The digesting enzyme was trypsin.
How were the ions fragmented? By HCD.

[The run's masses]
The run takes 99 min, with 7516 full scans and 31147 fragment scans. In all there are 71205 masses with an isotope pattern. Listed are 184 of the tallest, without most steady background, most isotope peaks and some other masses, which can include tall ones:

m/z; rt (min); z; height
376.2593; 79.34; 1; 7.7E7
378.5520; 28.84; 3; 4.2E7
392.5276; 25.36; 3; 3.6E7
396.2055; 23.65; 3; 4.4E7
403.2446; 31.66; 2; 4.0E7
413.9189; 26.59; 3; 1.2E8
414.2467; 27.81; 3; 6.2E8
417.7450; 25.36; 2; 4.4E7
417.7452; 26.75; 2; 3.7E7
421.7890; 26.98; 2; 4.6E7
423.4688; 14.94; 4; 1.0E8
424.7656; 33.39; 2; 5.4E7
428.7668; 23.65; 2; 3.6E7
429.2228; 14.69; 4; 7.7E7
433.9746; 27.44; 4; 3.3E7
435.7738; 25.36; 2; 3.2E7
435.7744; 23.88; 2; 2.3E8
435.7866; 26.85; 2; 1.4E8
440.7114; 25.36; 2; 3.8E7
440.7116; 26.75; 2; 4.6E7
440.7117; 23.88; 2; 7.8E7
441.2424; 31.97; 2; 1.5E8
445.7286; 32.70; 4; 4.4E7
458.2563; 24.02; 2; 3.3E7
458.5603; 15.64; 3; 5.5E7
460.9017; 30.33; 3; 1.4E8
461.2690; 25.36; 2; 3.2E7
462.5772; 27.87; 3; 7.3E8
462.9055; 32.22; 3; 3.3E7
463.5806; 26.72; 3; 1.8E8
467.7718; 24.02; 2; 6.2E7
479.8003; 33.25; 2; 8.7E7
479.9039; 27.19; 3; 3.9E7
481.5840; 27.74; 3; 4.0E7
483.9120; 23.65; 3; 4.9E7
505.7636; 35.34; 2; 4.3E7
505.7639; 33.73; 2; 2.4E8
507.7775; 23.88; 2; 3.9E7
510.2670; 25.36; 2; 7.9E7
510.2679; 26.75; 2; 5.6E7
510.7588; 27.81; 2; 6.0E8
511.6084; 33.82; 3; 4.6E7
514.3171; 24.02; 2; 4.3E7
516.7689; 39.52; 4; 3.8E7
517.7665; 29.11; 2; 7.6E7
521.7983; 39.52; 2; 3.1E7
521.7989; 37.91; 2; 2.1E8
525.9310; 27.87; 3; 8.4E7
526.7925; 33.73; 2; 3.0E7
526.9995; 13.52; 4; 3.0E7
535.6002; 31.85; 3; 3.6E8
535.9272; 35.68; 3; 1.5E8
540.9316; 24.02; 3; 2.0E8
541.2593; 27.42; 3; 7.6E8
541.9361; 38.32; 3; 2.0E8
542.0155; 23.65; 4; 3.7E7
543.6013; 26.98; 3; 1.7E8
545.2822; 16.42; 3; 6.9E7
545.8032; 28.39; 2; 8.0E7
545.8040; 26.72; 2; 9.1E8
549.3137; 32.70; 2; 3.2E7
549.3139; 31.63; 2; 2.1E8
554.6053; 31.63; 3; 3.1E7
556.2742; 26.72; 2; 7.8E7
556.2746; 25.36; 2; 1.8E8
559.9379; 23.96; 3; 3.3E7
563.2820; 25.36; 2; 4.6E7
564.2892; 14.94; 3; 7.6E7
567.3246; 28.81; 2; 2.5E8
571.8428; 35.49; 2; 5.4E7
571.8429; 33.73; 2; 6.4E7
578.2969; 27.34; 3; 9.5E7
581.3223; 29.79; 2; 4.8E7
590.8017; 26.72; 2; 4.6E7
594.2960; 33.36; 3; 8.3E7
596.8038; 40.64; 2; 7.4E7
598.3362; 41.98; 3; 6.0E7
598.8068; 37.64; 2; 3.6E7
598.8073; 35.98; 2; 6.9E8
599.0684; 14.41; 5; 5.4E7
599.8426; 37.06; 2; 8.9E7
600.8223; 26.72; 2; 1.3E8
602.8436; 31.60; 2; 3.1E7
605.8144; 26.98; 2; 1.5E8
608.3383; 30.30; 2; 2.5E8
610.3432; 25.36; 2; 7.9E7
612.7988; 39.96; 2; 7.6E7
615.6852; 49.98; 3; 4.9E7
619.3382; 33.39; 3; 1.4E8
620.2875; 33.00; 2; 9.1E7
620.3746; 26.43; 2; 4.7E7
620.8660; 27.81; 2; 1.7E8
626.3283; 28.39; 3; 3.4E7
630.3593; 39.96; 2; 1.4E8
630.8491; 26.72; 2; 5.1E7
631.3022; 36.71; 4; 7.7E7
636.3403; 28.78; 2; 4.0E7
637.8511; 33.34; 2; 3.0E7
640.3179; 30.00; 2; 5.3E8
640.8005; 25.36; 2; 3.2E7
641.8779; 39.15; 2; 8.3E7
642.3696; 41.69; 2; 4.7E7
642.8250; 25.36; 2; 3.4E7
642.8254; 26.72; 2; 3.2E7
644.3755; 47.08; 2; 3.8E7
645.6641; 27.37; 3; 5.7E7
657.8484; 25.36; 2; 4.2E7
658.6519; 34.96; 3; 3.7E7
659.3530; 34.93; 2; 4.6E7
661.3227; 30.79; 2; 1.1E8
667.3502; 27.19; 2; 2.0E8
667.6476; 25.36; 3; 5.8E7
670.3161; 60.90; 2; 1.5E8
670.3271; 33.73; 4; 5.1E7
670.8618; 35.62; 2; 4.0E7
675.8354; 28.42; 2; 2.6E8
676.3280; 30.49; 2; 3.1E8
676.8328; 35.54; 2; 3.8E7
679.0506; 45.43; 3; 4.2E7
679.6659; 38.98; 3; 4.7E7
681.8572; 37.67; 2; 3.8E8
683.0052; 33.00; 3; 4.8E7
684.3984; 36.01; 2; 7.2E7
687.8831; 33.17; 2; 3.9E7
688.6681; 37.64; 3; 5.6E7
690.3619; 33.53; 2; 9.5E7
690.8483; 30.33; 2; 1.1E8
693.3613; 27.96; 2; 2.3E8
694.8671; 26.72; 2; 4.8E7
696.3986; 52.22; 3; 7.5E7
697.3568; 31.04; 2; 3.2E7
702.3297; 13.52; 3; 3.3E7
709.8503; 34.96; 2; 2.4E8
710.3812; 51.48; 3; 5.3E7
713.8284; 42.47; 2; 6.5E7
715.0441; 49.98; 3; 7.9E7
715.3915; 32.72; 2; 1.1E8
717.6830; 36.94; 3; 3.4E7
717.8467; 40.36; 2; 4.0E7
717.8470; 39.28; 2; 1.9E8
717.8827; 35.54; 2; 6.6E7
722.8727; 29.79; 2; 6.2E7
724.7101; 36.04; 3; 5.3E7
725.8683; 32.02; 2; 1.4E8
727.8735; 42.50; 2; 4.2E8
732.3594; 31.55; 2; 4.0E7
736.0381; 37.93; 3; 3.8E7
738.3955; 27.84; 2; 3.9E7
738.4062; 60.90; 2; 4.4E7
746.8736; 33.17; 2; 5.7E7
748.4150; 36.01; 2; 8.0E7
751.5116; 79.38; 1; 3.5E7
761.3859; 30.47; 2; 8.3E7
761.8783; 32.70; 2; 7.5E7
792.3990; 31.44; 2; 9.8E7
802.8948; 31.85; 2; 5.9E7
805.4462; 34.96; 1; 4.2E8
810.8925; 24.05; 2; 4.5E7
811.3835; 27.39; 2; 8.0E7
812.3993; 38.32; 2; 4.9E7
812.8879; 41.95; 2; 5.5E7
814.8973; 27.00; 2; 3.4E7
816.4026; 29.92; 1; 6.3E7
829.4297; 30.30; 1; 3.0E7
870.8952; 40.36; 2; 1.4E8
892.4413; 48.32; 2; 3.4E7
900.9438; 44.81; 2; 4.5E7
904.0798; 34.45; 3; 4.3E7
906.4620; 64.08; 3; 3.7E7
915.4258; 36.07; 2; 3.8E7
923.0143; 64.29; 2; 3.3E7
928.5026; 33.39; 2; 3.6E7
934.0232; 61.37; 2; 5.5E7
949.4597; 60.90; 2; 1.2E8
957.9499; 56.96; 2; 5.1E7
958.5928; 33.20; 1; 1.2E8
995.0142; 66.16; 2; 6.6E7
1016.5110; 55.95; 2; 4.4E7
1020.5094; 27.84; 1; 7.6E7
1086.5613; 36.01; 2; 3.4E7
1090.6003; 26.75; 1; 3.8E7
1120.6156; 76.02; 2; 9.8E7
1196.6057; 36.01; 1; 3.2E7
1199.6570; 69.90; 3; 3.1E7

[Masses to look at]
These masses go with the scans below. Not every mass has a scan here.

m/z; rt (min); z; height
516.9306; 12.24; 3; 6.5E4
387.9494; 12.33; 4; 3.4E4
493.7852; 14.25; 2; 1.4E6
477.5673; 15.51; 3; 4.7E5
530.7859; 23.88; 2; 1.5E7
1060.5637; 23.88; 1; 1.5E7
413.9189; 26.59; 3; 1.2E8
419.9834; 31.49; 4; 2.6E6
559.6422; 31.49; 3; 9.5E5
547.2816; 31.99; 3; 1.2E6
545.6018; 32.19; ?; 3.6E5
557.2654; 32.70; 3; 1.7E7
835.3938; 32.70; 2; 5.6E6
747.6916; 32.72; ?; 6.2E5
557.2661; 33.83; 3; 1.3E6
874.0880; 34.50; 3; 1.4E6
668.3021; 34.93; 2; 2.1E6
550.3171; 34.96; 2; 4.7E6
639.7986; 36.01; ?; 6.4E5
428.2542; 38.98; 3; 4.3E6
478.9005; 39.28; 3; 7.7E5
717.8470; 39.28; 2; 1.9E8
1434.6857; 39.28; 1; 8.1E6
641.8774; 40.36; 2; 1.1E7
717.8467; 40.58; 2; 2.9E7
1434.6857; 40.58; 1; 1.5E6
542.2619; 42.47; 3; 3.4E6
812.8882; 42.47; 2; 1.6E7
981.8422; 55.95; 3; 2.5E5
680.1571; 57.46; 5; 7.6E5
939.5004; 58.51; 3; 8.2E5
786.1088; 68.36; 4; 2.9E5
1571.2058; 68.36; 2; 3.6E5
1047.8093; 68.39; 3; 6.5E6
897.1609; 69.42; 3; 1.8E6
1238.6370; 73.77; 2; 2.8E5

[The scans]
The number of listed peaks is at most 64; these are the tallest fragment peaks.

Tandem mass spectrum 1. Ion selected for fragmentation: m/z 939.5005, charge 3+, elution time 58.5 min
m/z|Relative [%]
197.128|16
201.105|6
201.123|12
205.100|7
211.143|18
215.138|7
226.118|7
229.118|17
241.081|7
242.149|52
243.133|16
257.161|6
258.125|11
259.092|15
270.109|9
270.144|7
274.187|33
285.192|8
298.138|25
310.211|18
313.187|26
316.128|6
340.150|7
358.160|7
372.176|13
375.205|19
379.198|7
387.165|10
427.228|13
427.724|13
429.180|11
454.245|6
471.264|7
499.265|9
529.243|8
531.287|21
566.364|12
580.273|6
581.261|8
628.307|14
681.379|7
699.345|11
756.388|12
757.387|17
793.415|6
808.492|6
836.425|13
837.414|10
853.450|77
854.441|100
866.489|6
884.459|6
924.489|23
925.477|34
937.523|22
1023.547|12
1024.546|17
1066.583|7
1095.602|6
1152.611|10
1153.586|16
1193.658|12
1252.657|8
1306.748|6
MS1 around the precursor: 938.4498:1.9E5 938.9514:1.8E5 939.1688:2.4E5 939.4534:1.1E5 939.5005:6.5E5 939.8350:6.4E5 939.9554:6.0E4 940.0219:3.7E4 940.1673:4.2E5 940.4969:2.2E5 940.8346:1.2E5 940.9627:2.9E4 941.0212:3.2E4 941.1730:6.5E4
Proposed peptide: AAVAWEAGKPLVIEEVEVAPPQ(+0.98)AGEVR (very likely, 95%)
What each peak is: 201.123 -> int(EV-CO), 211.143 -> int(PL), 215.138 -> int(IE-CO), 229.118 -> int(EV), 241.081 -> int(EE-H2O), 242.149 -> b_3, 243.133 -> int(IE), 257.161 -> y_2-NH3, 258.125 -> int(AW), 259.092 -> int(EE), 274.187 -> y_2, 285.192 -> a_4, 298.138 -> int(PQ(+0.98)A), 310.211 -> int(PLV), 313.187 -> b_4, 316.128 -> int(WE), 340.150 -> int(EEV-H2O), 358.160 -> int(EEV), 372.176 -> int(IEE), 379.198 -> y_7^2+, 387.165 -> int(AWE), 427.724 -> y_8^2+, 499.265 -> b_5, 531.287 -> y_5, 628.307 -> b_6, 681.379 -> int(PLVIEE), 699.345 -> b_7, 757.387 -> y_7, 836.425 -> y_8-H2O, 837.414 -> y_8-NH3, 854.441 -> y_8, 884.459 -> b_9, 925.477 -> y_9, 1024.546 -> y_10, 1153.586 -> y_11, 1193.658 -> b_12, 1252.657 -> y_12, 1306.748 -> b_13

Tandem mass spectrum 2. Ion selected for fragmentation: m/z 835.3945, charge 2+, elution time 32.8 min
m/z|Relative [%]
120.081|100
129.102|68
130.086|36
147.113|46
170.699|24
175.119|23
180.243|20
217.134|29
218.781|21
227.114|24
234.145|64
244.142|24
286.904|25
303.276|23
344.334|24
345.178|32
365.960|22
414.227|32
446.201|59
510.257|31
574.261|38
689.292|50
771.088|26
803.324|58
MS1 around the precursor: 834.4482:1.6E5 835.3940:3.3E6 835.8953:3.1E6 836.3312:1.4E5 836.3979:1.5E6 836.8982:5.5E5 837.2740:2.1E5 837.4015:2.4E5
Proposed peptide: SRSDQDNPFIFESK (near certain, 99%)
What each peak is: 120.081 -> Imm-F, 129.102 -> y_1-H2O, 130.086 -> y_1-NH3, 147.113 -> y_1, 227.114 -> b_2-NH3, 234.145 -> y_2, 244.142 -> b_2, 345.178 -> y_3-H2O, 446.201 -> b_4, 510.257 -> y_4, 574.261 -> b_5, 689.292 -> b_6, 803.324 -> b_7

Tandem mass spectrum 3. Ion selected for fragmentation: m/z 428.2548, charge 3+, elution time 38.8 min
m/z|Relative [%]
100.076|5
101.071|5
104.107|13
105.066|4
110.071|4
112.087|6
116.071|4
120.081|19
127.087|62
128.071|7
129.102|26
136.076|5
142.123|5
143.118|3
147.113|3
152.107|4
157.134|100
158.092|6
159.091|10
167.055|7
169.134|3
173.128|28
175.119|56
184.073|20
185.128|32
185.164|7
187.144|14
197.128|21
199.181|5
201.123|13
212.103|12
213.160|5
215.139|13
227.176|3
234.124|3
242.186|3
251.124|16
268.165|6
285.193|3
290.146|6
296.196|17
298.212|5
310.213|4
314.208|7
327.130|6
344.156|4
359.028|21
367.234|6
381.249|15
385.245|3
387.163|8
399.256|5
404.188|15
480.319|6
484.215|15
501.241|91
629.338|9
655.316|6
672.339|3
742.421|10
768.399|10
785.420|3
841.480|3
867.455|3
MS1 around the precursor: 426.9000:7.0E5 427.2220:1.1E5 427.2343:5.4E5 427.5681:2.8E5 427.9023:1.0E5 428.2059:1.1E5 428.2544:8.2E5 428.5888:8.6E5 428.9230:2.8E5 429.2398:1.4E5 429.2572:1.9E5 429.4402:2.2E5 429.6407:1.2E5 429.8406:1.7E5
Proposed peptide: AILTVLK(+43.01)PNDR (very likely, 90%)
What each peak is: 112.087 -> Imm-R-NH3, 157.134 -> a_2, 158.092 -> y_1-NH3, 173.128 -> int(TV-CO), 175.119 -> y_1, 185.128 -> b_2, 185.164 -> int(VL-CO), 187.144 -> int(LT-CO), 197.128 -> int(LT-H2O), 199.181 -> int(IL-CO), 201.123 -> int(TV), 212.103 -> int(PN), 213.160 -> int(VL), 215.139 -> int(LT), 227.176 -> int(IL), 251.124 -> y_4^2+, 285.193 -> int(LK(+43.01)), 290.146 -> y_2, 296.196 -> int(LTV-H2O), 298.212 -> b_3, 314.208 -> int(LTV), 327.130 -> int(PND), 381.249 -> b_4-H2O, 387.163 -> y_3-NH3, 399.256 -> b_4, 404.188 -> y_3, 480.319 -> b_5-H2O, 484.215 -> y_4-NH3, 501.241 -> y_4, 655.316 -> y_5-NH3, 672.339 -> y_5, 768.399 -> y_6-NH3, 785.420 -> y_6

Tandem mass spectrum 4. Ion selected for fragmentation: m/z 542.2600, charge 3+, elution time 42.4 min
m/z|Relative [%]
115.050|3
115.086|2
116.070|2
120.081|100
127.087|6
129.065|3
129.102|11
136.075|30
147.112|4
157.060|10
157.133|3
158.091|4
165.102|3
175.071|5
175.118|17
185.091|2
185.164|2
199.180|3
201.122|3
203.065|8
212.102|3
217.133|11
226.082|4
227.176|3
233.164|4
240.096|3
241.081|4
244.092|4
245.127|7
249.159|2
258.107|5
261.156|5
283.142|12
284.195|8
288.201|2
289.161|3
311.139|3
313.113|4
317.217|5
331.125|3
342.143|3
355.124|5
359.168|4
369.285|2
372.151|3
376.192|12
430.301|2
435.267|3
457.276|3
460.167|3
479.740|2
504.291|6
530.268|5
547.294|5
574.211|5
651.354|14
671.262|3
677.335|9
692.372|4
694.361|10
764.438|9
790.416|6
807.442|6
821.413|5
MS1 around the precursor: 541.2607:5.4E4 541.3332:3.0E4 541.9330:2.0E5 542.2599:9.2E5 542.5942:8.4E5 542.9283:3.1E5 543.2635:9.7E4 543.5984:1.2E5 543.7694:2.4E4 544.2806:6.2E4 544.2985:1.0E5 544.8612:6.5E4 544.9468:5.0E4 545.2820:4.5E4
Proposed peptide: SDQENPFIFK(+43.01)SNR (very likely, 90%)
What each peak is: 120.081 -> Imm-F, 158.091 -> y_1-NH3, 175.071 -> a_2, 175.118 -> y_1, 203.065 -> b_2, 212.102 -> int(NP), 217.133 -> int(PF-CO), 233.164 -> int(FI-CO), 240.096 -> int(QE-H2O), 244.092 -> int(DQ), 245.127 -> int(PF), 258.107 -> int(QE), 261.156 -> int(FI), 289.161 -> y_2, 313.113 -> b_3-H2O, 331.125 -> b_3, 359.168 -> y_3-NH3, 372.151 -> int(QEN), 376.192 -> y_3, 460.167 -> b_4, 530.268 -> y_4-NH3, 547.294 -> y_4, 574.211 -> b_5, 671.262 -> b_6, 677.335 -> y_5-NH3, 694.361 -> y_5, 790.416 -> y_6-NH3, 807.442 -> y_6

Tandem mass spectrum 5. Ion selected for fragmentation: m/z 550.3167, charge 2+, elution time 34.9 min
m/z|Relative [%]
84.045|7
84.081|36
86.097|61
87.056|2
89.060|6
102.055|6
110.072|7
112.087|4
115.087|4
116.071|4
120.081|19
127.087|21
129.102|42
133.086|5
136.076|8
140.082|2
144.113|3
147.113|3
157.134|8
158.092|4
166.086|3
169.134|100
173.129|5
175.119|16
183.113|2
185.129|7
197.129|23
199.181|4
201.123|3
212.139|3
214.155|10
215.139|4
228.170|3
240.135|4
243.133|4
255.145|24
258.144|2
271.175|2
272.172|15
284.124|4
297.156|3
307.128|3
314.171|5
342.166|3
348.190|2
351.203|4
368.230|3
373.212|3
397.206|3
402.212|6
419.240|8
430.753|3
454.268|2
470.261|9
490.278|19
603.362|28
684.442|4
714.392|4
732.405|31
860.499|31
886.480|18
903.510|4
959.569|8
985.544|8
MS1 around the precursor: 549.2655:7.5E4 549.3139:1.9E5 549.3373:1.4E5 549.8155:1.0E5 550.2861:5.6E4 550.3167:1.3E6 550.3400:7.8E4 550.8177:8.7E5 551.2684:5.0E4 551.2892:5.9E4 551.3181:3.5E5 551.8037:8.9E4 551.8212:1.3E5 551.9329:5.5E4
Proposed peptide: not identified

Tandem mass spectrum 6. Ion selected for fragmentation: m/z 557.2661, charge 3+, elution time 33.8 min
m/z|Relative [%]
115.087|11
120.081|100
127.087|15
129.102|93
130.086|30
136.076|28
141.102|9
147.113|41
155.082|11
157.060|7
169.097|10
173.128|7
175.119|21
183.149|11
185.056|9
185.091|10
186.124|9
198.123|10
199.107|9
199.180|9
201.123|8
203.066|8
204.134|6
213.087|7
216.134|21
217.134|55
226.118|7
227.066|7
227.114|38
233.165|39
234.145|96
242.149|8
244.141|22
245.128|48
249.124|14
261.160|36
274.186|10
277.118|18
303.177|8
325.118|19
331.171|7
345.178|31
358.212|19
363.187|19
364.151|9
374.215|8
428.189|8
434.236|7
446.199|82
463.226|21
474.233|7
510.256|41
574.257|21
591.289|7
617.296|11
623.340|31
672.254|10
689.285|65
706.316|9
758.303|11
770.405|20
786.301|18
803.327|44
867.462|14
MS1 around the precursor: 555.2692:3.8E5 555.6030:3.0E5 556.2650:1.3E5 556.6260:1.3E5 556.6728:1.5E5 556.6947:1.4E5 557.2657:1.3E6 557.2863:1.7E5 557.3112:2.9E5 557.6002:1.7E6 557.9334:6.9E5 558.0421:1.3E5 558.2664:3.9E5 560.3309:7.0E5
The same neutral mass as scan 2, in a different charge state. Shared peaks include that scan's b_2, b_4, b_5, b_6, b_7, y_1, y_2 and y_4.
Proposed peptide: SRSDQDNPFIFESK (near certain, 99%)
What each peak is: 120.081 -> Imm-F, 129.102 -> y_1-H2O, 130.086 -> y_1-NH3, 147.113 -> y_1, 185.056 -> int(SD-H2O), 203.066 -> int(SD), 216.134 -> y_2-H2O, 217.134 -> int(PF-CO), 227.114 -> b_2-NH3, 233.165 -> int(FI-CO), 234.145 -> y_2, 244.141 -> b_2, 245.128 -> int(PF), 249.124 -> int(FE-CO), 261.160 -> int(FI), 277.118 -> int(FE), 303.177 -> a_3, 331.171 -> b_3, 345.178 -> y_3-H2O, 358.212 -> int(PFI), 363.187 -> y_3, 364.151 -> int(FES), 428.189 -> b_4-H2O, 434.236 -> y_7^2+, 446.199 -> b_4, 510.256 -> y_4, 574.257 -> b_5, 623.340 -> y_5, 672.254 -> b_6-NH3, 689.285 -> b_6, 770.405 -> y_6, 786.301 -> b_7-NH3, 803.327 -> b_7, 867.462 -> y_7

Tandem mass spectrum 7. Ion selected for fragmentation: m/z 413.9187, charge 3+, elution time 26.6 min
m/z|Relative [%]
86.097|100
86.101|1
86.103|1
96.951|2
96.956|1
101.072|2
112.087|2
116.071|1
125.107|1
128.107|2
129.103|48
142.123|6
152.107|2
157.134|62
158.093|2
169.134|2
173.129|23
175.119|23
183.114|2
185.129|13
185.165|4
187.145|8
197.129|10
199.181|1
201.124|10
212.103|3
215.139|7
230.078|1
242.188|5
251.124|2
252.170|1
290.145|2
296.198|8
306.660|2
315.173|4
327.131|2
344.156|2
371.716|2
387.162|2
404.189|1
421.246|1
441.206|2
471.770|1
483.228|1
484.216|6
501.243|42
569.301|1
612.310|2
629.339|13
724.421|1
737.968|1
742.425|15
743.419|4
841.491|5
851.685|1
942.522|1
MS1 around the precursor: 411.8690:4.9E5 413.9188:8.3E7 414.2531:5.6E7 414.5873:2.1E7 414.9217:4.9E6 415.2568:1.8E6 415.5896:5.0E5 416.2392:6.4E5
Compared with scan 3, this peptide measures about 43.01 Da lighter. The peaks in common include scan 3's b_2, y_1, y_2, y_3, y_4 and y_4^2+. Moved by the same mass: that scan's y_5 to 629.339, y_6 to 742.425.
Proposed peptide: AILTVLKPNDR (near certain, 99%)
What each peak is: 86.097 -> Imm-L/I, 112.087 -> Imm-R-NH3, 157.134 -> a_2, 158.093 -> y_1-NH3, 173.129 -> int(TV-CO), 175.119 -> y_1, 183.114 -> int(TV-H2O), 185.129 -> b_2, 187.145 -> int(LT-CO), 197.129 -> int(LT-H2O), 201.124 -> int(TV), 212.103 -> int(PN), 215.139 -> int(LT), 230.078 -> int(ND), 242.188 -> int(LK), 251.124 -> y_4^2+, 290.145 -> y_2, 306.660 -> y_5-NH3^2+, 315.173 -> y_5^2+, 327.131 -> int(PND), 371.716 -> y_6^2+, 387.162 -> y_3-NH3, 404.189 -> y_3, 421.246 -> y_7^2+, 471.770 -> y_8^2+, 483.228 -> y_4-H2O, 484.216 -> y_4-NH3, 501.243 -> y_4, 612.310 -> y_5-NH3, 629.339 -> y_5, 724.421 -> y_6-H2O, 742.425 -> y_6, 841.491 -> y_7

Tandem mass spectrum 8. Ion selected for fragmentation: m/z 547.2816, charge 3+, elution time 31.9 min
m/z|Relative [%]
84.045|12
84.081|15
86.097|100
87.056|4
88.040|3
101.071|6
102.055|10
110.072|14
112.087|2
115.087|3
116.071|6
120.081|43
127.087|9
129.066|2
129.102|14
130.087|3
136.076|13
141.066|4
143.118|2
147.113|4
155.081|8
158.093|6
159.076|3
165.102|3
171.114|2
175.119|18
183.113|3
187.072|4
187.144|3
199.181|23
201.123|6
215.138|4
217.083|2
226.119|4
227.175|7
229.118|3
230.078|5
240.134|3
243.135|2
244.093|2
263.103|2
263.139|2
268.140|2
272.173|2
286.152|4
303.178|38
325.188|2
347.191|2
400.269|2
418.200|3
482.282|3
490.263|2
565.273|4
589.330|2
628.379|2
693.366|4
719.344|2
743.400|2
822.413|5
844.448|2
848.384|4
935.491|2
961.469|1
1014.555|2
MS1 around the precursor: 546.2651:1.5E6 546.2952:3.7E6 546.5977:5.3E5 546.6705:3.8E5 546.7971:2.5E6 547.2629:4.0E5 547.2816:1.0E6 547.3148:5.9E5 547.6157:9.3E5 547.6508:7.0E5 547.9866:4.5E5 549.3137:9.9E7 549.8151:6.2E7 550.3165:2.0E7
Proposed peptide: GENDLPGLTDVEKPR (near certain, 98%)
What each peak is: 84.045 -> Imm-E-H2O, 84.081 -> Imm-K-NH3, 86.097 -> Imm-L/I, 87.056 -> Imm-N, 88.040 -> Imm-D, 102.055 -> Imm-E, 112.087 -> Imm-R-NH3, 158.093 -> y_1-NH3, 159.076 -> a_2, 175.119 -> y_1, 187.072 -> b_2, 272.173 -> y_2, 400.269 -> y_3, 628.379 -> y_5, 743.400 -> y_6, 844.448 -> y_7, 1014.555 -> y_9

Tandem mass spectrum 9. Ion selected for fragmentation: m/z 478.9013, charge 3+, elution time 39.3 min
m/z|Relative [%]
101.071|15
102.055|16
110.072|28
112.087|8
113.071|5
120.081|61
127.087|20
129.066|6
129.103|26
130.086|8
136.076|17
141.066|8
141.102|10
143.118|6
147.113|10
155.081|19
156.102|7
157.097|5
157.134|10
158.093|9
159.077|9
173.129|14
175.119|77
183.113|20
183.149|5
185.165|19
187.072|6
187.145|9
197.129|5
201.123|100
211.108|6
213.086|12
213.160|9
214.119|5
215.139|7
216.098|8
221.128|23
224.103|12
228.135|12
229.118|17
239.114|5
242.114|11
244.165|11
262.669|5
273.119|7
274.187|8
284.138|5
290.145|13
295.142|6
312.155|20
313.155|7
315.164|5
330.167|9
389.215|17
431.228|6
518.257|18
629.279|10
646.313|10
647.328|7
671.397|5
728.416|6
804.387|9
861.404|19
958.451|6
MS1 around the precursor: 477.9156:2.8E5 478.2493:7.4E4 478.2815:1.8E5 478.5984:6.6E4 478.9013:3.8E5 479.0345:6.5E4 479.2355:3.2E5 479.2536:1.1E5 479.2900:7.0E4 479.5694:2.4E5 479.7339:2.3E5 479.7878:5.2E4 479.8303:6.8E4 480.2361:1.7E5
Proposed peptide: DLTFPGSAQEVDR (near certain, 99%)
What each peak is: 101.071 -> Imm-Q, 102.055 -> Imm-E, 112.087 -> Imm-R-NH3, 120.081 -> Imm-F, 127.087 -> int(PG-CO), 141.066 -> int(SA-H2O), 155.081 -> int(PG), 158.093 -> y_1-NH3, 159.077 -> int(SA), 175.119 -> y_1, 187.145 -> int(LT-CO), 197.129 -> int(LT-H2O), 201.123 -> a_2, 211.108 -> b_2-H2O, 215.139 -> int(LT), 216.098 -> int(GSA), 224.103 -> int(PGS-H2O), 229.118 -> b_2, 242.114 -> int(PGS), 273.119 -> y_2-NH3, 290.145 -> y_2, 312.155 -> b_3-H2O, 330.167 -> b_3, 389.215 -> y_3, 518.257 -> y_4, 629.279 -> y_5-NH3, 646.313 -> y_5, 804.387 -> y_7, 861.404 -> y_8, 958.451 -> y_9

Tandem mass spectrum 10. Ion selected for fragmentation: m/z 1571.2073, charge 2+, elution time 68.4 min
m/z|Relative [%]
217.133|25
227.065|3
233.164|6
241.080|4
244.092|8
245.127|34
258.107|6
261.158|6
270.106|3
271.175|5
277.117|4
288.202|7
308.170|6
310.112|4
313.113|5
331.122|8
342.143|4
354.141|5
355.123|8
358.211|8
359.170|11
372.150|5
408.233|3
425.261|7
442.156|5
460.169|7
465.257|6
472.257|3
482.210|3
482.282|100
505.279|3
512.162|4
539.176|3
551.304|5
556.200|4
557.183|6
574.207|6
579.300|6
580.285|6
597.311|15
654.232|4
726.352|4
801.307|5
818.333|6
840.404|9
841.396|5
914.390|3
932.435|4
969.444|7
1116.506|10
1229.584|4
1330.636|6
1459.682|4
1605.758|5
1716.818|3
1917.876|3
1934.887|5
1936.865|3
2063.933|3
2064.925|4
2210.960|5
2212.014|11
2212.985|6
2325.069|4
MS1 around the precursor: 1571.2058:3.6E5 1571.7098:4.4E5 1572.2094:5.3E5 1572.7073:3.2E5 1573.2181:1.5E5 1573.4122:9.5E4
Proposed peptide: SDQENPFIFESNQFQTLFENEN(+0.98)GHIR (near certain, 99%)
What each peak is: 217.133 -> int(PF-CO), 233.164 -> int(FI-CO), 244.092 -> int(DQ), 245.127 -> int(PF), 258.107 -> int(QE), 261.158 -> int(FI), 271.175 -> y_2-NH3, 277.117 -> int(FE), 288.202 -> y_2, 308.170 -> int(GHI), 310.112 -> int(N(+0.98)GH), 313.113 -> b_3-H2O, 331.122 -> b_3, 354.141 -> int(QEN-H2O), 358.211 -> int(PFI), 359.170 -> int(NPF), 372.150 -> int(QEN), 408.233 -> y_3-NH3, 425.261 -> y_3, 442.156 -> b_4-H2O, 460.169 -> b_4, 465.257 -> y_4-NH3, 472.257 -> int(NPFI), 482.282 -> y_4, 505.279 -> int(PFIF), 556.200 -> b_5-H2O, 557.183 -> b_5-NH3, 574.207 -> b_5, 580.285 -> y_5-NH3, 597.311 -> y_5, 654.232 -> b_6-NH3, 726.352 -> y_6, 801.307 -> b_7-NH3, 818.333 -> b_7, 840.404 -> y_7, 914.390 -> b_8-NH3, 969.444 -> y_8, 1116.506 -> y_9, 1229.584 -> y_10, 1330.636 -> y_11, 1605.758 -> y_13, 1716.818 -> y_14-NH3, 1917.876 -> y_16-NH3, 1934.887 -> y_16, 2063.933 -> y_17, 2064.925 -> y_17 isotope

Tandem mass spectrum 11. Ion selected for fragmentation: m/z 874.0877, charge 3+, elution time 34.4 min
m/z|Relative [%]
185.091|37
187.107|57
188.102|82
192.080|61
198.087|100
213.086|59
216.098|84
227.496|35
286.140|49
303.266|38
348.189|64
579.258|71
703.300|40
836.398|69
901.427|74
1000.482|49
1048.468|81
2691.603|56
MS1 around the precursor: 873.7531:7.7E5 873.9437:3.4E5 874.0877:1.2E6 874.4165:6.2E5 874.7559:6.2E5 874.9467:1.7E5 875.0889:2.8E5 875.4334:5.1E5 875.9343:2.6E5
Proposed peptide: NTLAGHSGYVNTVAVSPDGSLC(+57.02)ASGGK selected as M+1 (very likely, 90%)
What each peak is: 185.091 -> int(SP), 187.107 -> y_2-NH3, 188.102 -> a_2, 198.087 -> b_2-H2O, 213.086 -> int(PD), 216.098 -> b_2, 348.189 -> y_4, 579.258 -> y_6, 836.398 -> y_9, 901.427 -> b_9, 1000.482 -> b_10, 1048.468 -> y_11

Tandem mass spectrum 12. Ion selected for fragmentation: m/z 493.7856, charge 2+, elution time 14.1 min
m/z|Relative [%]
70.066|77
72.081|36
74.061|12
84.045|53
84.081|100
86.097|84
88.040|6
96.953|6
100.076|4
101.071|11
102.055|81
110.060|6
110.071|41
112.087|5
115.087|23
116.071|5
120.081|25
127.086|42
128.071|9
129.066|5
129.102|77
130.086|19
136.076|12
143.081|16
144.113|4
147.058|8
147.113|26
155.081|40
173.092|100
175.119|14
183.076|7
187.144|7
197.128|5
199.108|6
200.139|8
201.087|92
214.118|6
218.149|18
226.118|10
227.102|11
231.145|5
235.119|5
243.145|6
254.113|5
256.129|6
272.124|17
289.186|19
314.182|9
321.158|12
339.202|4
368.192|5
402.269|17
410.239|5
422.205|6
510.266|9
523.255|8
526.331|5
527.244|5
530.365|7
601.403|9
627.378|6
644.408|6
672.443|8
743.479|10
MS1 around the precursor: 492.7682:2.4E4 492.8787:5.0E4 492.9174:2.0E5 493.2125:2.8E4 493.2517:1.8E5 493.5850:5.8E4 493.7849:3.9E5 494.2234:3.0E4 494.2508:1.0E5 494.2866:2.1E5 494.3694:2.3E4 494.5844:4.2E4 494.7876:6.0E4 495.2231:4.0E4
Proposed peptide: AEAAAK(+43.01)LAAK (very likely, 90%)
What each peak is: 84.045 -> Imm-E-H2O, 84.081 -> Imm-K-NH3, 86.097 -> Imm-L/I, 102.055 -> Imm-E, 129.102 -> y_1-H2O, 130.086 -> y_1-NH3, 147.113 -> y_1, 173.092 -> a_2, 183.076 -> b_2-H2O, 200.139 -> y_2-H2O, 201.087 -> b_2, 214.118 -> int(AAA), 218.149 -> y_2, 254.113 -> b_3-H2O, 272.124 -> b_3, 289.186 -> y_3, 314.182 -> int(AAK(+43.01)), 402.269 -> y_4, 627.378 -> y_6-NH3, 644.408 -> y_6

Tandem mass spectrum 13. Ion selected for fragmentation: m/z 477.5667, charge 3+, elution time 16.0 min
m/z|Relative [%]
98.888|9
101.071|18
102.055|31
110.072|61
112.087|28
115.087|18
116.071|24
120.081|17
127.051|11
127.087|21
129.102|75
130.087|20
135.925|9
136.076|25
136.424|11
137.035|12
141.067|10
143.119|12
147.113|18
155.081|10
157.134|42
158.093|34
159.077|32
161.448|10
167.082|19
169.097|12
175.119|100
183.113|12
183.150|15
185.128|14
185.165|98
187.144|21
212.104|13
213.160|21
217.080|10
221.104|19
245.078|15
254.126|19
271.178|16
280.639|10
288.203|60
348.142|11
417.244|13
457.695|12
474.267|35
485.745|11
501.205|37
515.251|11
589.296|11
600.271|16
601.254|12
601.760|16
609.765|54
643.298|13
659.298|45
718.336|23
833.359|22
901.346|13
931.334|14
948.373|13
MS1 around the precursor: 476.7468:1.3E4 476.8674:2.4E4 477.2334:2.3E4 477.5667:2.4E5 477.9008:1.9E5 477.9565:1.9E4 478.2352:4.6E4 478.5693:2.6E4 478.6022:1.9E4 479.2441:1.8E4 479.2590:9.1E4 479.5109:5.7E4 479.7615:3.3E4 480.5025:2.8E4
Proposed peptide: LARQEDDEE(+57.02)LR (long shot, 35%); alternatively LARQEDDE(+57.02)ELR (long shot, 25%); alternatively LARQEDD(+57.02)EELR (long shot, 15%); alternatively something else (long shot, 25%)
Same sequence; the site is what is uncertain.
What each peak is (best match): 101.071 -> Imm-Q, 102.055 -> Imm-E, 112.087 -> Imm-R-NH3, 157.134 -> a_2, 158.093 -> y_1-NH3, 175.119 -> y_1, 185.128 -> b_2, 271.178 -> y_2-NH3, 288.203 -> y_2, 474.267 -> y_3, 718.336 -> y_5, 833.359 -> y_6

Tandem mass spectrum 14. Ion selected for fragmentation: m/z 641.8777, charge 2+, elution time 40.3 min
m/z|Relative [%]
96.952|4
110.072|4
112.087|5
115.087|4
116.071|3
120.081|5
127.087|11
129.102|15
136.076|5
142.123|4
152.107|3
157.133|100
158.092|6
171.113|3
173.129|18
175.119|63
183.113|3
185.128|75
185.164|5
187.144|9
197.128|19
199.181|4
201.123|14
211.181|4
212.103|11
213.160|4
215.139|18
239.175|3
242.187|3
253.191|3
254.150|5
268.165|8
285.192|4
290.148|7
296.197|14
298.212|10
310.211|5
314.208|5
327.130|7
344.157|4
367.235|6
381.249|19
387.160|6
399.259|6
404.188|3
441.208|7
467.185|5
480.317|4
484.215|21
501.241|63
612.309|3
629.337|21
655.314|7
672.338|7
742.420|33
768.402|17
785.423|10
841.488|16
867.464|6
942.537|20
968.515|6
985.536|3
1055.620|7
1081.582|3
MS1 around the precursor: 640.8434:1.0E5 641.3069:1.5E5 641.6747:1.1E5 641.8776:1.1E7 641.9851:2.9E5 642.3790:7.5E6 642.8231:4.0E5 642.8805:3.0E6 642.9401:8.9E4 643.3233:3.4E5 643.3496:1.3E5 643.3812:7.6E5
The same neutral mass as scan 3, in a different charge state, but 2 min later. Recurring here: scan 3's b_3, b_4, y_1, y_2, y_3, y_4, y_5 and y_6.
Proposed peptide: AILTVLK(+43.01)PNDR (likely, 80%); alternatively something else (long shot, 20%)
What each peak is: 112.087 -> Imm-R-NH3, 157.133 -> a_2, 158.092 -> y_1-NH3, 173.129 -> int(TV-CO), 175.119 -> y_1, 183.113 -> int(TV-H2O), 185.128 -> b_2, 185.164 -> int(VL-CO), 187.144 -> int(LT-CO), 197.128 -> int(LT-H2O), 201.123 -> int(TV), 212.103 -> int(PN), 213.160 -> int(VL), 215.139 -> int(LT), 285.192 -> int(LK(+43.01)), 290.148 -> y_2, 296.197 -> int(LTV-H2O), 298.212 -> b_3, 314.208 -> int(LTV), 327.130 -> int(PND), 381.249 -> b_4-H2O, 387.160 -> y_3-NH3, 399.259 -> b_4, 404.188 -> y_3, 480.317 -> b_5-H2O, 484.215 -> y_4-NH3, 501.241 -> y_4, 655.314 -> y_5-NH3, 672.338 -> y_5, 768.402 -> y_6-NH3, 785.423 -> y_6, 867.464 -> y_7-NH3, 968.515 -> y_8-NH3, 985.536 -> y_8

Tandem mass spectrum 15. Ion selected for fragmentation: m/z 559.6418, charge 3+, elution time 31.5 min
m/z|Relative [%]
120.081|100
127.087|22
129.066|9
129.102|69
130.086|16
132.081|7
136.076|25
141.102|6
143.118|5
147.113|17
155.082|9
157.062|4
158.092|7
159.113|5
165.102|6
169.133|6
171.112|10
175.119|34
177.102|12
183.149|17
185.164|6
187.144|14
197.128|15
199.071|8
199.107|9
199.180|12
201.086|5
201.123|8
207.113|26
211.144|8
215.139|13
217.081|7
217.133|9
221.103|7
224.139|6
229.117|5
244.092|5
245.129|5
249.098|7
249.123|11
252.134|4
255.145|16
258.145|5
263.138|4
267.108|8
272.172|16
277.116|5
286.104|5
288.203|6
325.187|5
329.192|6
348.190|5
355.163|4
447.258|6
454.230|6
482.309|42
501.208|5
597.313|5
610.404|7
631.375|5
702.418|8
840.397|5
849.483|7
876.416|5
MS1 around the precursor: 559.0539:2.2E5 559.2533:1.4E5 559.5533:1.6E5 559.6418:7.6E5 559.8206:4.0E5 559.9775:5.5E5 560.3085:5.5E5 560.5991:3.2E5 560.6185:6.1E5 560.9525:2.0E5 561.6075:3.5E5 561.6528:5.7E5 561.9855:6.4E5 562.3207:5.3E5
Proposed peptide: SFEHPLNELKPIPR (very likely, 90%)
What each peak is: 120.081 -> Imm-F, 158.092 -> y_1-NH3, 175.119 -> y_1, 207.113 -> a_2, 255.145 -> y_2-NH3, 272.172 -> y_2, 325.187 -> int(PLN), 454.230 -> int(PLNE), 482.309 -> y_4, 501.208 -> b_4, 610.404 -> y_5

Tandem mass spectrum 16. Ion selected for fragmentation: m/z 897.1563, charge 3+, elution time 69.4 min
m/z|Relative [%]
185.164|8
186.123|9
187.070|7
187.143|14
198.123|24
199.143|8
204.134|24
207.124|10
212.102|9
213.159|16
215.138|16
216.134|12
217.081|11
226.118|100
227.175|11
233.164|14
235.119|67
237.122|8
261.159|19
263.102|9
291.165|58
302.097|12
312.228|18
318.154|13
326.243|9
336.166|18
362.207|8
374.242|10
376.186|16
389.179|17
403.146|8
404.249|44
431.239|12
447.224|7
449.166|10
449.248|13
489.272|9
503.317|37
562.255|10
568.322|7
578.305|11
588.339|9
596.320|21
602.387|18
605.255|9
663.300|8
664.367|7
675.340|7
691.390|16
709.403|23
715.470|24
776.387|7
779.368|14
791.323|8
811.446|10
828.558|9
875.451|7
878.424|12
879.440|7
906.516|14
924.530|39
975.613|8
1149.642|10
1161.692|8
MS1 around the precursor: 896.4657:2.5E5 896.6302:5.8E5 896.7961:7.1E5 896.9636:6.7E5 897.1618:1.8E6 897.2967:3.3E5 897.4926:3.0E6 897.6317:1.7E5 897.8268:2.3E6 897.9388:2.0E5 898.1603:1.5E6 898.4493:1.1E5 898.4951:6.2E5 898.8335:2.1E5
Proposed peptide: SKPHTLFLPQYTDADFILVVLSGK (toss-up, 50%); alternatively SKPHTIFLPQYTDADFILVVLSGK (toss-up, 50%)
I/L variants: identical fragment masses.
What each peak is (best match): 186.123 -> y_2-H2O, 198.123 -> b_2-H2O, 204.134 -> y_2, 216.134 -> b_2, 291.165 -> y_3, 302.097 -> int(DAD), 312.228 -> int(LVV), 318.154 -> int(PHT-H2O), 326.243 -> int(ILV), 336.166 -> int(PHT), 362.207 -> int(TLF), 374.242 -> int(LFL), 376.186 -> int(DFI), 389.179 -> int(PQY), 403.146 -> int(TDAD), 404.249 -> y_4, 447.224 -> int(ADFI), 449.166 -> int(DADF), 449.248 -> int(PHTL), 489.272 -> int(DFIL), 503.317 -> y_5, 596.320 -> int(PHTLF), 602.387 -> y_6, 605.255 -> int(PQYTD), 709.403 -> int(PHTLFL), 715.470 -> y_7, 811.446 -> b_7, 828.558 -> y_8, 906.516 -> b_8-H2O, 924.530 -> b_8, 975.613 -> y_9, 1149.642 -> b_10, 1161.692 -> y_11

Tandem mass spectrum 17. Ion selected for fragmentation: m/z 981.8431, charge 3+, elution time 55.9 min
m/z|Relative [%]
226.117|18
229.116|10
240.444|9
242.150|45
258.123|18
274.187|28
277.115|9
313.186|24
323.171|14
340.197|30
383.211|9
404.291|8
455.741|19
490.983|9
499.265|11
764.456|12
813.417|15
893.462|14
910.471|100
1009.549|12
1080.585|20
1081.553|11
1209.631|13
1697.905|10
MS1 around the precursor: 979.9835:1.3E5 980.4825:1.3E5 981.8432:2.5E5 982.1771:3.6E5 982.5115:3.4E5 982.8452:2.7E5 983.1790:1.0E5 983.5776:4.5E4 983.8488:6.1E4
Proposed peptide: AAVAWEPNKPLTIEDVEVAPPQANEVR (very likely, 90%)
What each peak is: 226.117 -> int(PQ), 229.116 -> int(VE), 242.150 -> b_3, 258.123 -> int(AW), 274.187 -> y_2, 313.186 -> b_4, 323.171 -> int(PPQ), 340.197 -> int(PNK), 455.741 -> y_8^2+, 499.265 -> b_5, 813.417 -> y_7, 910.471 -> y_8, 1080.585 -> y_10

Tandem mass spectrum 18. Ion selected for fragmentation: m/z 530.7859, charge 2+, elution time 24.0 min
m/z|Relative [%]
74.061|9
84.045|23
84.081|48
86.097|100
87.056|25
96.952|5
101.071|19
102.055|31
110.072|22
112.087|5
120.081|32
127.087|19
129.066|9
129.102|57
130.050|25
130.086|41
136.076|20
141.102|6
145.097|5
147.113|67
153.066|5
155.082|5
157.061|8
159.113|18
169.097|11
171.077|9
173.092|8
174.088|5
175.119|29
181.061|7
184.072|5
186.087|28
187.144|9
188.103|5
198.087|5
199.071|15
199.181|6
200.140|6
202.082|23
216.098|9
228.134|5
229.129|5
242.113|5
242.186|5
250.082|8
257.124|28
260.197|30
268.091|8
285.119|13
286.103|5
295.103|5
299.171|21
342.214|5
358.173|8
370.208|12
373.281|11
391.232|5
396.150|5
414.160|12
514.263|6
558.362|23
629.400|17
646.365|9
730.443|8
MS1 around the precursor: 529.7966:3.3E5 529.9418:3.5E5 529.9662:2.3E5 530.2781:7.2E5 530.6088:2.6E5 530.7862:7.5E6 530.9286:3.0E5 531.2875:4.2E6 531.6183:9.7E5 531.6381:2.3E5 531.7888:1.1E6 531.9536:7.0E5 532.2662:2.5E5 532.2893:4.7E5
Proposed peptide: (+42.01)-SSNTAGQIIK (near certain, 99%)
What each peak is: 74.061 -> Imm-T, 84.045 -> Imm-Q-NH3, 84.081 -> Imm-K-NH3, 86.097 -> Imm-L/I, 87.056 -> Imm-N, 101.071 -> Imm-Q, 102.055 -> a_1, 129.102 -> y_1-H2O, 130.050 -> b_1, 130.086 -> y_1-NH3, 147.113 -> y_1, 199.071 -> b_2-H2O, 242.186 -> y_2-H2O, 257.124 -> int(AGQ), 260.197 -> y_2, 299.171 -> int(GQI), 358.173 -> int(TAGQ), 370.208 -> int(AGQI), 373.281 -> y_3, 414.160 -> b_4-H2O, 558.362 -> y_5, 629.400 -> y_6, 730.443 -> y_7

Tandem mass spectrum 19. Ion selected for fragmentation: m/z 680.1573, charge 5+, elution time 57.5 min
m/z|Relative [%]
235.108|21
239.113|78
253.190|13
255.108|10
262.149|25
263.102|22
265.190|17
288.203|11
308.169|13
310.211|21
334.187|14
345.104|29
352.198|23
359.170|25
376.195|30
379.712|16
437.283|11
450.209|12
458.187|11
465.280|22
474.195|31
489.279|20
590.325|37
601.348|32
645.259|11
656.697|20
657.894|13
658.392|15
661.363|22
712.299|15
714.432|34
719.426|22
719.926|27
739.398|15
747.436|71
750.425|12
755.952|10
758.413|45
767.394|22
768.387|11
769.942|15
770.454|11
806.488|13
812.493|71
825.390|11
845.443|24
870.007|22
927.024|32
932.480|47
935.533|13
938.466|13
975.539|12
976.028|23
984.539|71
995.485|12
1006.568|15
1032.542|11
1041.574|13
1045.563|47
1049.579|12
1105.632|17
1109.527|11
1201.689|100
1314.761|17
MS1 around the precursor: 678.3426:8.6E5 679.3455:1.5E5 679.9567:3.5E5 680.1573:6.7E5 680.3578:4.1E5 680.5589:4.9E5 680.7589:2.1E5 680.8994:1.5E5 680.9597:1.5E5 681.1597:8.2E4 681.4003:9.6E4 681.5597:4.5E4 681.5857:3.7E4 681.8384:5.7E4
Proposed peptide: no reliable match

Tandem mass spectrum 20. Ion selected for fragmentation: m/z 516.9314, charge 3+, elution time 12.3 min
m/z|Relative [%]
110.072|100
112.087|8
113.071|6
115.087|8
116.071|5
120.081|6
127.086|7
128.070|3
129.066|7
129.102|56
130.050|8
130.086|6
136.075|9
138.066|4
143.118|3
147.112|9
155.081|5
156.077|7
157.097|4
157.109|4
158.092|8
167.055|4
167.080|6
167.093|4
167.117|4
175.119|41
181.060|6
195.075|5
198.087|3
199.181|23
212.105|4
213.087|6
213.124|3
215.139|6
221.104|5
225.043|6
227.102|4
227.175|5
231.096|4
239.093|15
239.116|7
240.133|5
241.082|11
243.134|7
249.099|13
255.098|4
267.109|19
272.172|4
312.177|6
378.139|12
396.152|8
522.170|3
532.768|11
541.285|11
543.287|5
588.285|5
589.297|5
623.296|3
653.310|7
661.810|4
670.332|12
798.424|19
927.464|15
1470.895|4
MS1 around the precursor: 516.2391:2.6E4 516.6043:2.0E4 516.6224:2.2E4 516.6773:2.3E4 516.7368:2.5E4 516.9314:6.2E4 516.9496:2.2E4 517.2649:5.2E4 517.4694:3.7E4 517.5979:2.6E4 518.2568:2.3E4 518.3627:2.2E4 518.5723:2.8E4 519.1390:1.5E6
Proposed peptide: LLEEHEKETQHR (near certain, 99%)
What each peak is: 110.072 -> Imm-H, 112.087 -> Imm-R-NH3, 157.109 -> y_1-H2O, 158.092 -> y_1-NH3, 175.119 -> y_1, 199.181 -> a_2, 213.087 -> int(ET-H2O), 215.139 -> int(LE-CO), 227.175 -> b_2, 231.096 -> int(ET), 239.116 -> int(EH-CO), 243.134 -> int(LE), 249.099 -> int(EH-H2O), 267.109 -> int(EH), 312.177 -> y_2, 378.139 -> int(EEH-H2O), 396.152 -> int(EEH), 532.768 -> y_8^2+, 541.285 -> y_4, 588.285 -> y_9-H2O^2+, 653.310 -> y_5-NH3, 661.810 -> y_10^2+, 670.332 -> y_5, 798.424 -> y_6, 927.464 -> y_7

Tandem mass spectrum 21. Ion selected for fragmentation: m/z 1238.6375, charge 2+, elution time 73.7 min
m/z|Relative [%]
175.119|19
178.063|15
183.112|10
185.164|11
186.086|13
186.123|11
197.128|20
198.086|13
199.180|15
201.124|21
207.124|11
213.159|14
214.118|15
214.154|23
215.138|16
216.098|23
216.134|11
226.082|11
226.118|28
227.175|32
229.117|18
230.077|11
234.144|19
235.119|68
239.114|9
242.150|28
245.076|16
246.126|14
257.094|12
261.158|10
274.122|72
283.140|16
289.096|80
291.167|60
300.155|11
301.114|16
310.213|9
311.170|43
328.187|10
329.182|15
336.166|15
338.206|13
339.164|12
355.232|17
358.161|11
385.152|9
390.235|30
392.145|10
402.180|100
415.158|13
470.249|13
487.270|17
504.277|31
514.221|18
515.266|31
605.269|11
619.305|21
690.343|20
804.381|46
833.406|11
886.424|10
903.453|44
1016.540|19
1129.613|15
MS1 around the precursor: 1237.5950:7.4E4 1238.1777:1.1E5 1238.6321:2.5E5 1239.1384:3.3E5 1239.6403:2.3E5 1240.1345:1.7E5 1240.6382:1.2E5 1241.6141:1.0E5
Proposed peptide: LC(+57.02)QLLDEFSQILIVNADNVGSK (near certain, 99%)
What each peak is: 216.134 -> y_2-H2O, 234.144 -> y_2, 246.126 -> a_2, 274.122 -> b_2, 291.167 -> y_3, 301.114 -> int(NAD), 311.170 -> int(SQI-H2O), 329.182 -> int(SQI), 355.232 -> int(QLL), 358.161 -> int(LDE), 385.152 -> b_3-NH3, 390.235 -> y_4, 392.145 -> int(DEF), 402.180 -> b_3, 415.158 -> int(NADN), 487.270 -> a_4, 504.277 -> y_5, 515.266 -> b_4, 619.305 -> y_6, 690.343 -> y_7, 804.381 -> y_8, 886.424 -> y_9-NH3, 903.453 -> y_9, 1016.540 -> y_10, 1129.613 -> y_11

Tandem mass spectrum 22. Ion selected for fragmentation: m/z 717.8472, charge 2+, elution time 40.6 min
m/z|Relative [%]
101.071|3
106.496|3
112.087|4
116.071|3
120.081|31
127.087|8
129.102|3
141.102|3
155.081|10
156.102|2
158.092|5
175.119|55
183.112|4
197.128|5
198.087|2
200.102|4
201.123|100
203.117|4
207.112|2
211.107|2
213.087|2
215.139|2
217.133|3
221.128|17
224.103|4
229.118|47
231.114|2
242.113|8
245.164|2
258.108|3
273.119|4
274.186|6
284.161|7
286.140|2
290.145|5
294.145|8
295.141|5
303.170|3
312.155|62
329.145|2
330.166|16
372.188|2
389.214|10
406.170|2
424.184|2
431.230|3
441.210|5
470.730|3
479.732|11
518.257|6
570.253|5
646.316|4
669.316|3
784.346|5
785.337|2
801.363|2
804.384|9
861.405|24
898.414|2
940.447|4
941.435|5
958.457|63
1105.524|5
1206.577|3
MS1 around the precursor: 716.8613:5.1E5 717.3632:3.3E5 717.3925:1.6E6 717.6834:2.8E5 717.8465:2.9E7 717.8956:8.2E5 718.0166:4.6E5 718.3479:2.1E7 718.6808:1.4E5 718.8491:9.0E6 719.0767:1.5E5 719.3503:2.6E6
The same neutral mass as scan 9, at another charge. Recurring here: that scan's y_1, y_2, y_3, y_4, y_5, y_7, y_8 and y_9.
Proposed peptide: DLTFPGSAQEVDR (near certain, 99%)
What each peak is: 101.071 -> Imm-Q, 112.087 -> Imm-R-NH3, 120.081 -> Imm-F, 127.087 -> int(PG-CO), 155.081 -> int(PG), 158.092 -> y_1-NH3, 175.119 -> y_1, 197.128 -> int(LT-H2O), 200.102 -> int(AQ), 201.123 -> a_2, 211.107 -> b_2-H2O, 215.139 -> int(LT), 224.103 -> int(PGS-H2O), 229.118 -> b_2, 242.113 -> int(PGS), 258.108 -> int(QE), 273.119 -> y_2-NH3, 290.145 -> y_2, 312.155 -> b_3-H2O, 329.145 -> int(AQE), 330.166 -> b_3, 372.188 -> y_3-NH3, 389.214 -> y_3, 441.210 -> int(PGSAQ), 470.730 -> y_9-H2O^2+, 479.732 -> y_9^2+, 518.257 -> y_4, 570.253 -> int(PGSAQE), 646.316 -> y_5, 804.384 -> y_7, 861.405 -> y_8, 940.447 -> y_9-H2O, 941.435 -> y_9-NH3, 958.457 -> y_9, 1105.524 -> y_10, 1206.577 -> y_11

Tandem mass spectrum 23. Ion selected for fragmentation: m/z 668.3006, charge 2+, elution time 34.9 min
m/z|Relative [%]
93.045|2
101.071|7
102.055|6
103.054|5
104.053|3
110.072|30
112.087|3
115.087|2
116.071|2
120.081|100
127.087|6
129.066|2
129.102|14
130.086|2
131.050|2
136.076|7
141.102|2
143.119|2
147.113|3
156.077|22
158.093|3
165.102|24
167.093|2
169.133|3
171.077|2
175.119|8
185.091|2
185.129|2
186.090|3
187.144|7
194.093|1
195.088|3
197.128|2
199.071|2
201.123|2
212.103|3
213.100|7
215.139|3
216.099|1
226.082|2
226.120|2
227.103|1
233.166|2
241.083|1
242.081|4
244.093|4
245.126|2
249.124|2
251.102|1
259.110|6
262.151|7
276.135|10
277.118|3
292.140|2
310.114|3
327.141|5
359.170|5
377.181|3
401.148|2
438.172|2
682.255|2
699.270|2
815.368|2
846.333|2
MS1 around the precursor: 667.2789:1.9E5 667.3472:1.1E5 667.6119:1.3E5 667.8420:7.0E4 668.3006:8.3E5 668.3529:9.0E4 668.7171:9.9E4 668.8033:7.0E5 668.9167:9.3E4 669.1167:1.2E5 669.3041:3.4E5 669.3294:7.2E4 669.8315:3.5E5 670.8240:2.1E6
Proposed peptide: FQTLFENENGH (near certain, 99%)
What each peak is: 101.071 -> Imm-Q, 102.055 -> Imm-E, 110.072 -> Imm-H, 120.081 -> Imm-F, 156.077 -> y_1, 187.144 -> int(TL-CO), 195.088 -> y_2-H2O, 197.128 -> int(TL-H2O), 213.100 -> y_2, 215.139 -> int(TL), 216.099 -> int(EN-CO), 226.082 -> int(EN-H2O), 244.093 -> int(EN), 249.124 -> int(FE-CO), 259.110 -> b_2-NH3, 276.135 -> b_2, 277.118 -> int(FE), 310.114 -> y_3-NH3, 327.141 -> y_3, 359.170 -> b_3-H2O, 377.181 -> b_3, 438.172 -> y_4-H2O, 699.270 -> y_6, 846.333 -> y_7

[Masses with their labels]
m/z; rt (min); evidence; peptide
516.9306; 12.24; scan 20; LLEEHEKETQHR
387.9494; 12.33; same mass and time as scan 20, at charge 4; LLEEHEKETQHR
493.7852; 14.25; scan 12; AEAAAK(+43.01)LAAK
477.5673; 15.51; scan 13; LARQEDDEE(+57.02)LR (only a guess)
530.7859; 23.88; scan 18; (+42.01)-SSNTAGQIIK
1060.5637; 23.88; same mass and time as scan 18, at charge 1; (+42.01)-SSNTAGQIIK
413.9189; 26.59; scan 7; AILTVLKPNDR
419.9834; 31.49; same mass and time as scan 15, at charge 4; SFEHPLNELKPIPR
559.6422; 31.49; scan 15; SFEHPLNELKPIPR
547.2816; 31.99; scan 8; GENDLPGLTDVEKPR
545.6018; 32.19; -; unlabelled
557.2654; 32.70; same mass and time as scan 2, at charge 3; SRSDQDNPFIFESK
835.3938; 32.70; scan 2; SRSDQDNPFIFESK
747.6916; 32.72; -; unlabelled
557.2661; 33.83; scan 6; SRSDQDNPFIFESK
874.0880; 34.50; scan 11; NTLAGHSGYVNTVAVSPDGSLC(+57.02)ASGGK selected as M+1
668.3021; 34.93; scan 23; FQTLFENENGH
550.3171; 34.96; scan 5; unlabelled
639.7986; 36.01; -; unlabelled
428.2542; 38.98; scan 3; AILTVLK(+43.01)PNDR
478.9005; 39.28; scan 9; DLTFPGSAQEVDR
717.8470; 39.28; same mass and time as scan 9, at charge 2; DLTFPGSAQEVDR
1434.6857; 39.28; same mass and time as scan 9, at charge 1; DLTFPGSAQEVDR
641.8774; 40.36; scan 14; AILTVLK(+43.01)PNDR (uncertain)
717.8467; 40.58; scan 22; DLTFPGSAQEVDR
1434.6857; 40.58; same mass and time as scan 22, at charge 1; DLTFPGSAQEVDR
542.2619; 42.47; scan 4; SDQENPFIFK(+43.01)SNR
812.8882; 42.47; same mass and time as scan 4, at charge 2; SDQENPFIFK(+43.01)SNR
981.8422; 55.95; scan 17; AAVAWEPNKPLTIEDVEVAPPQANEVR
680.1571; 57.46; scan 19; unlabelled
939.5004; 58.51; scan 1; AAVAWEAGKPLVIEEVEVAPPQ(+0.98)AGEVR
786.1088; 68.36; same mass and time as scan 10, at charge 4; SDQENPFIFESNQFQTLFENEN(+0.98)GHIR
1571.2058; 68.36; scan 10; SDQENPFIFESNQFQTLFENEN(+0.98)GHIR
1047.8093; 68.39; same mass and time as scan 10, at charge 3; SDQENPFIFESNQFQTLFENEN(+0.98)GHIR
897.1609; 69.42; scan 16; SKPHTLFLPQYTDADFILVVLSGK (I or L uncertain)
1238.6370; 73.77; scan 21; LC(+57.02)QLLDEFSQILIVNADNVGSK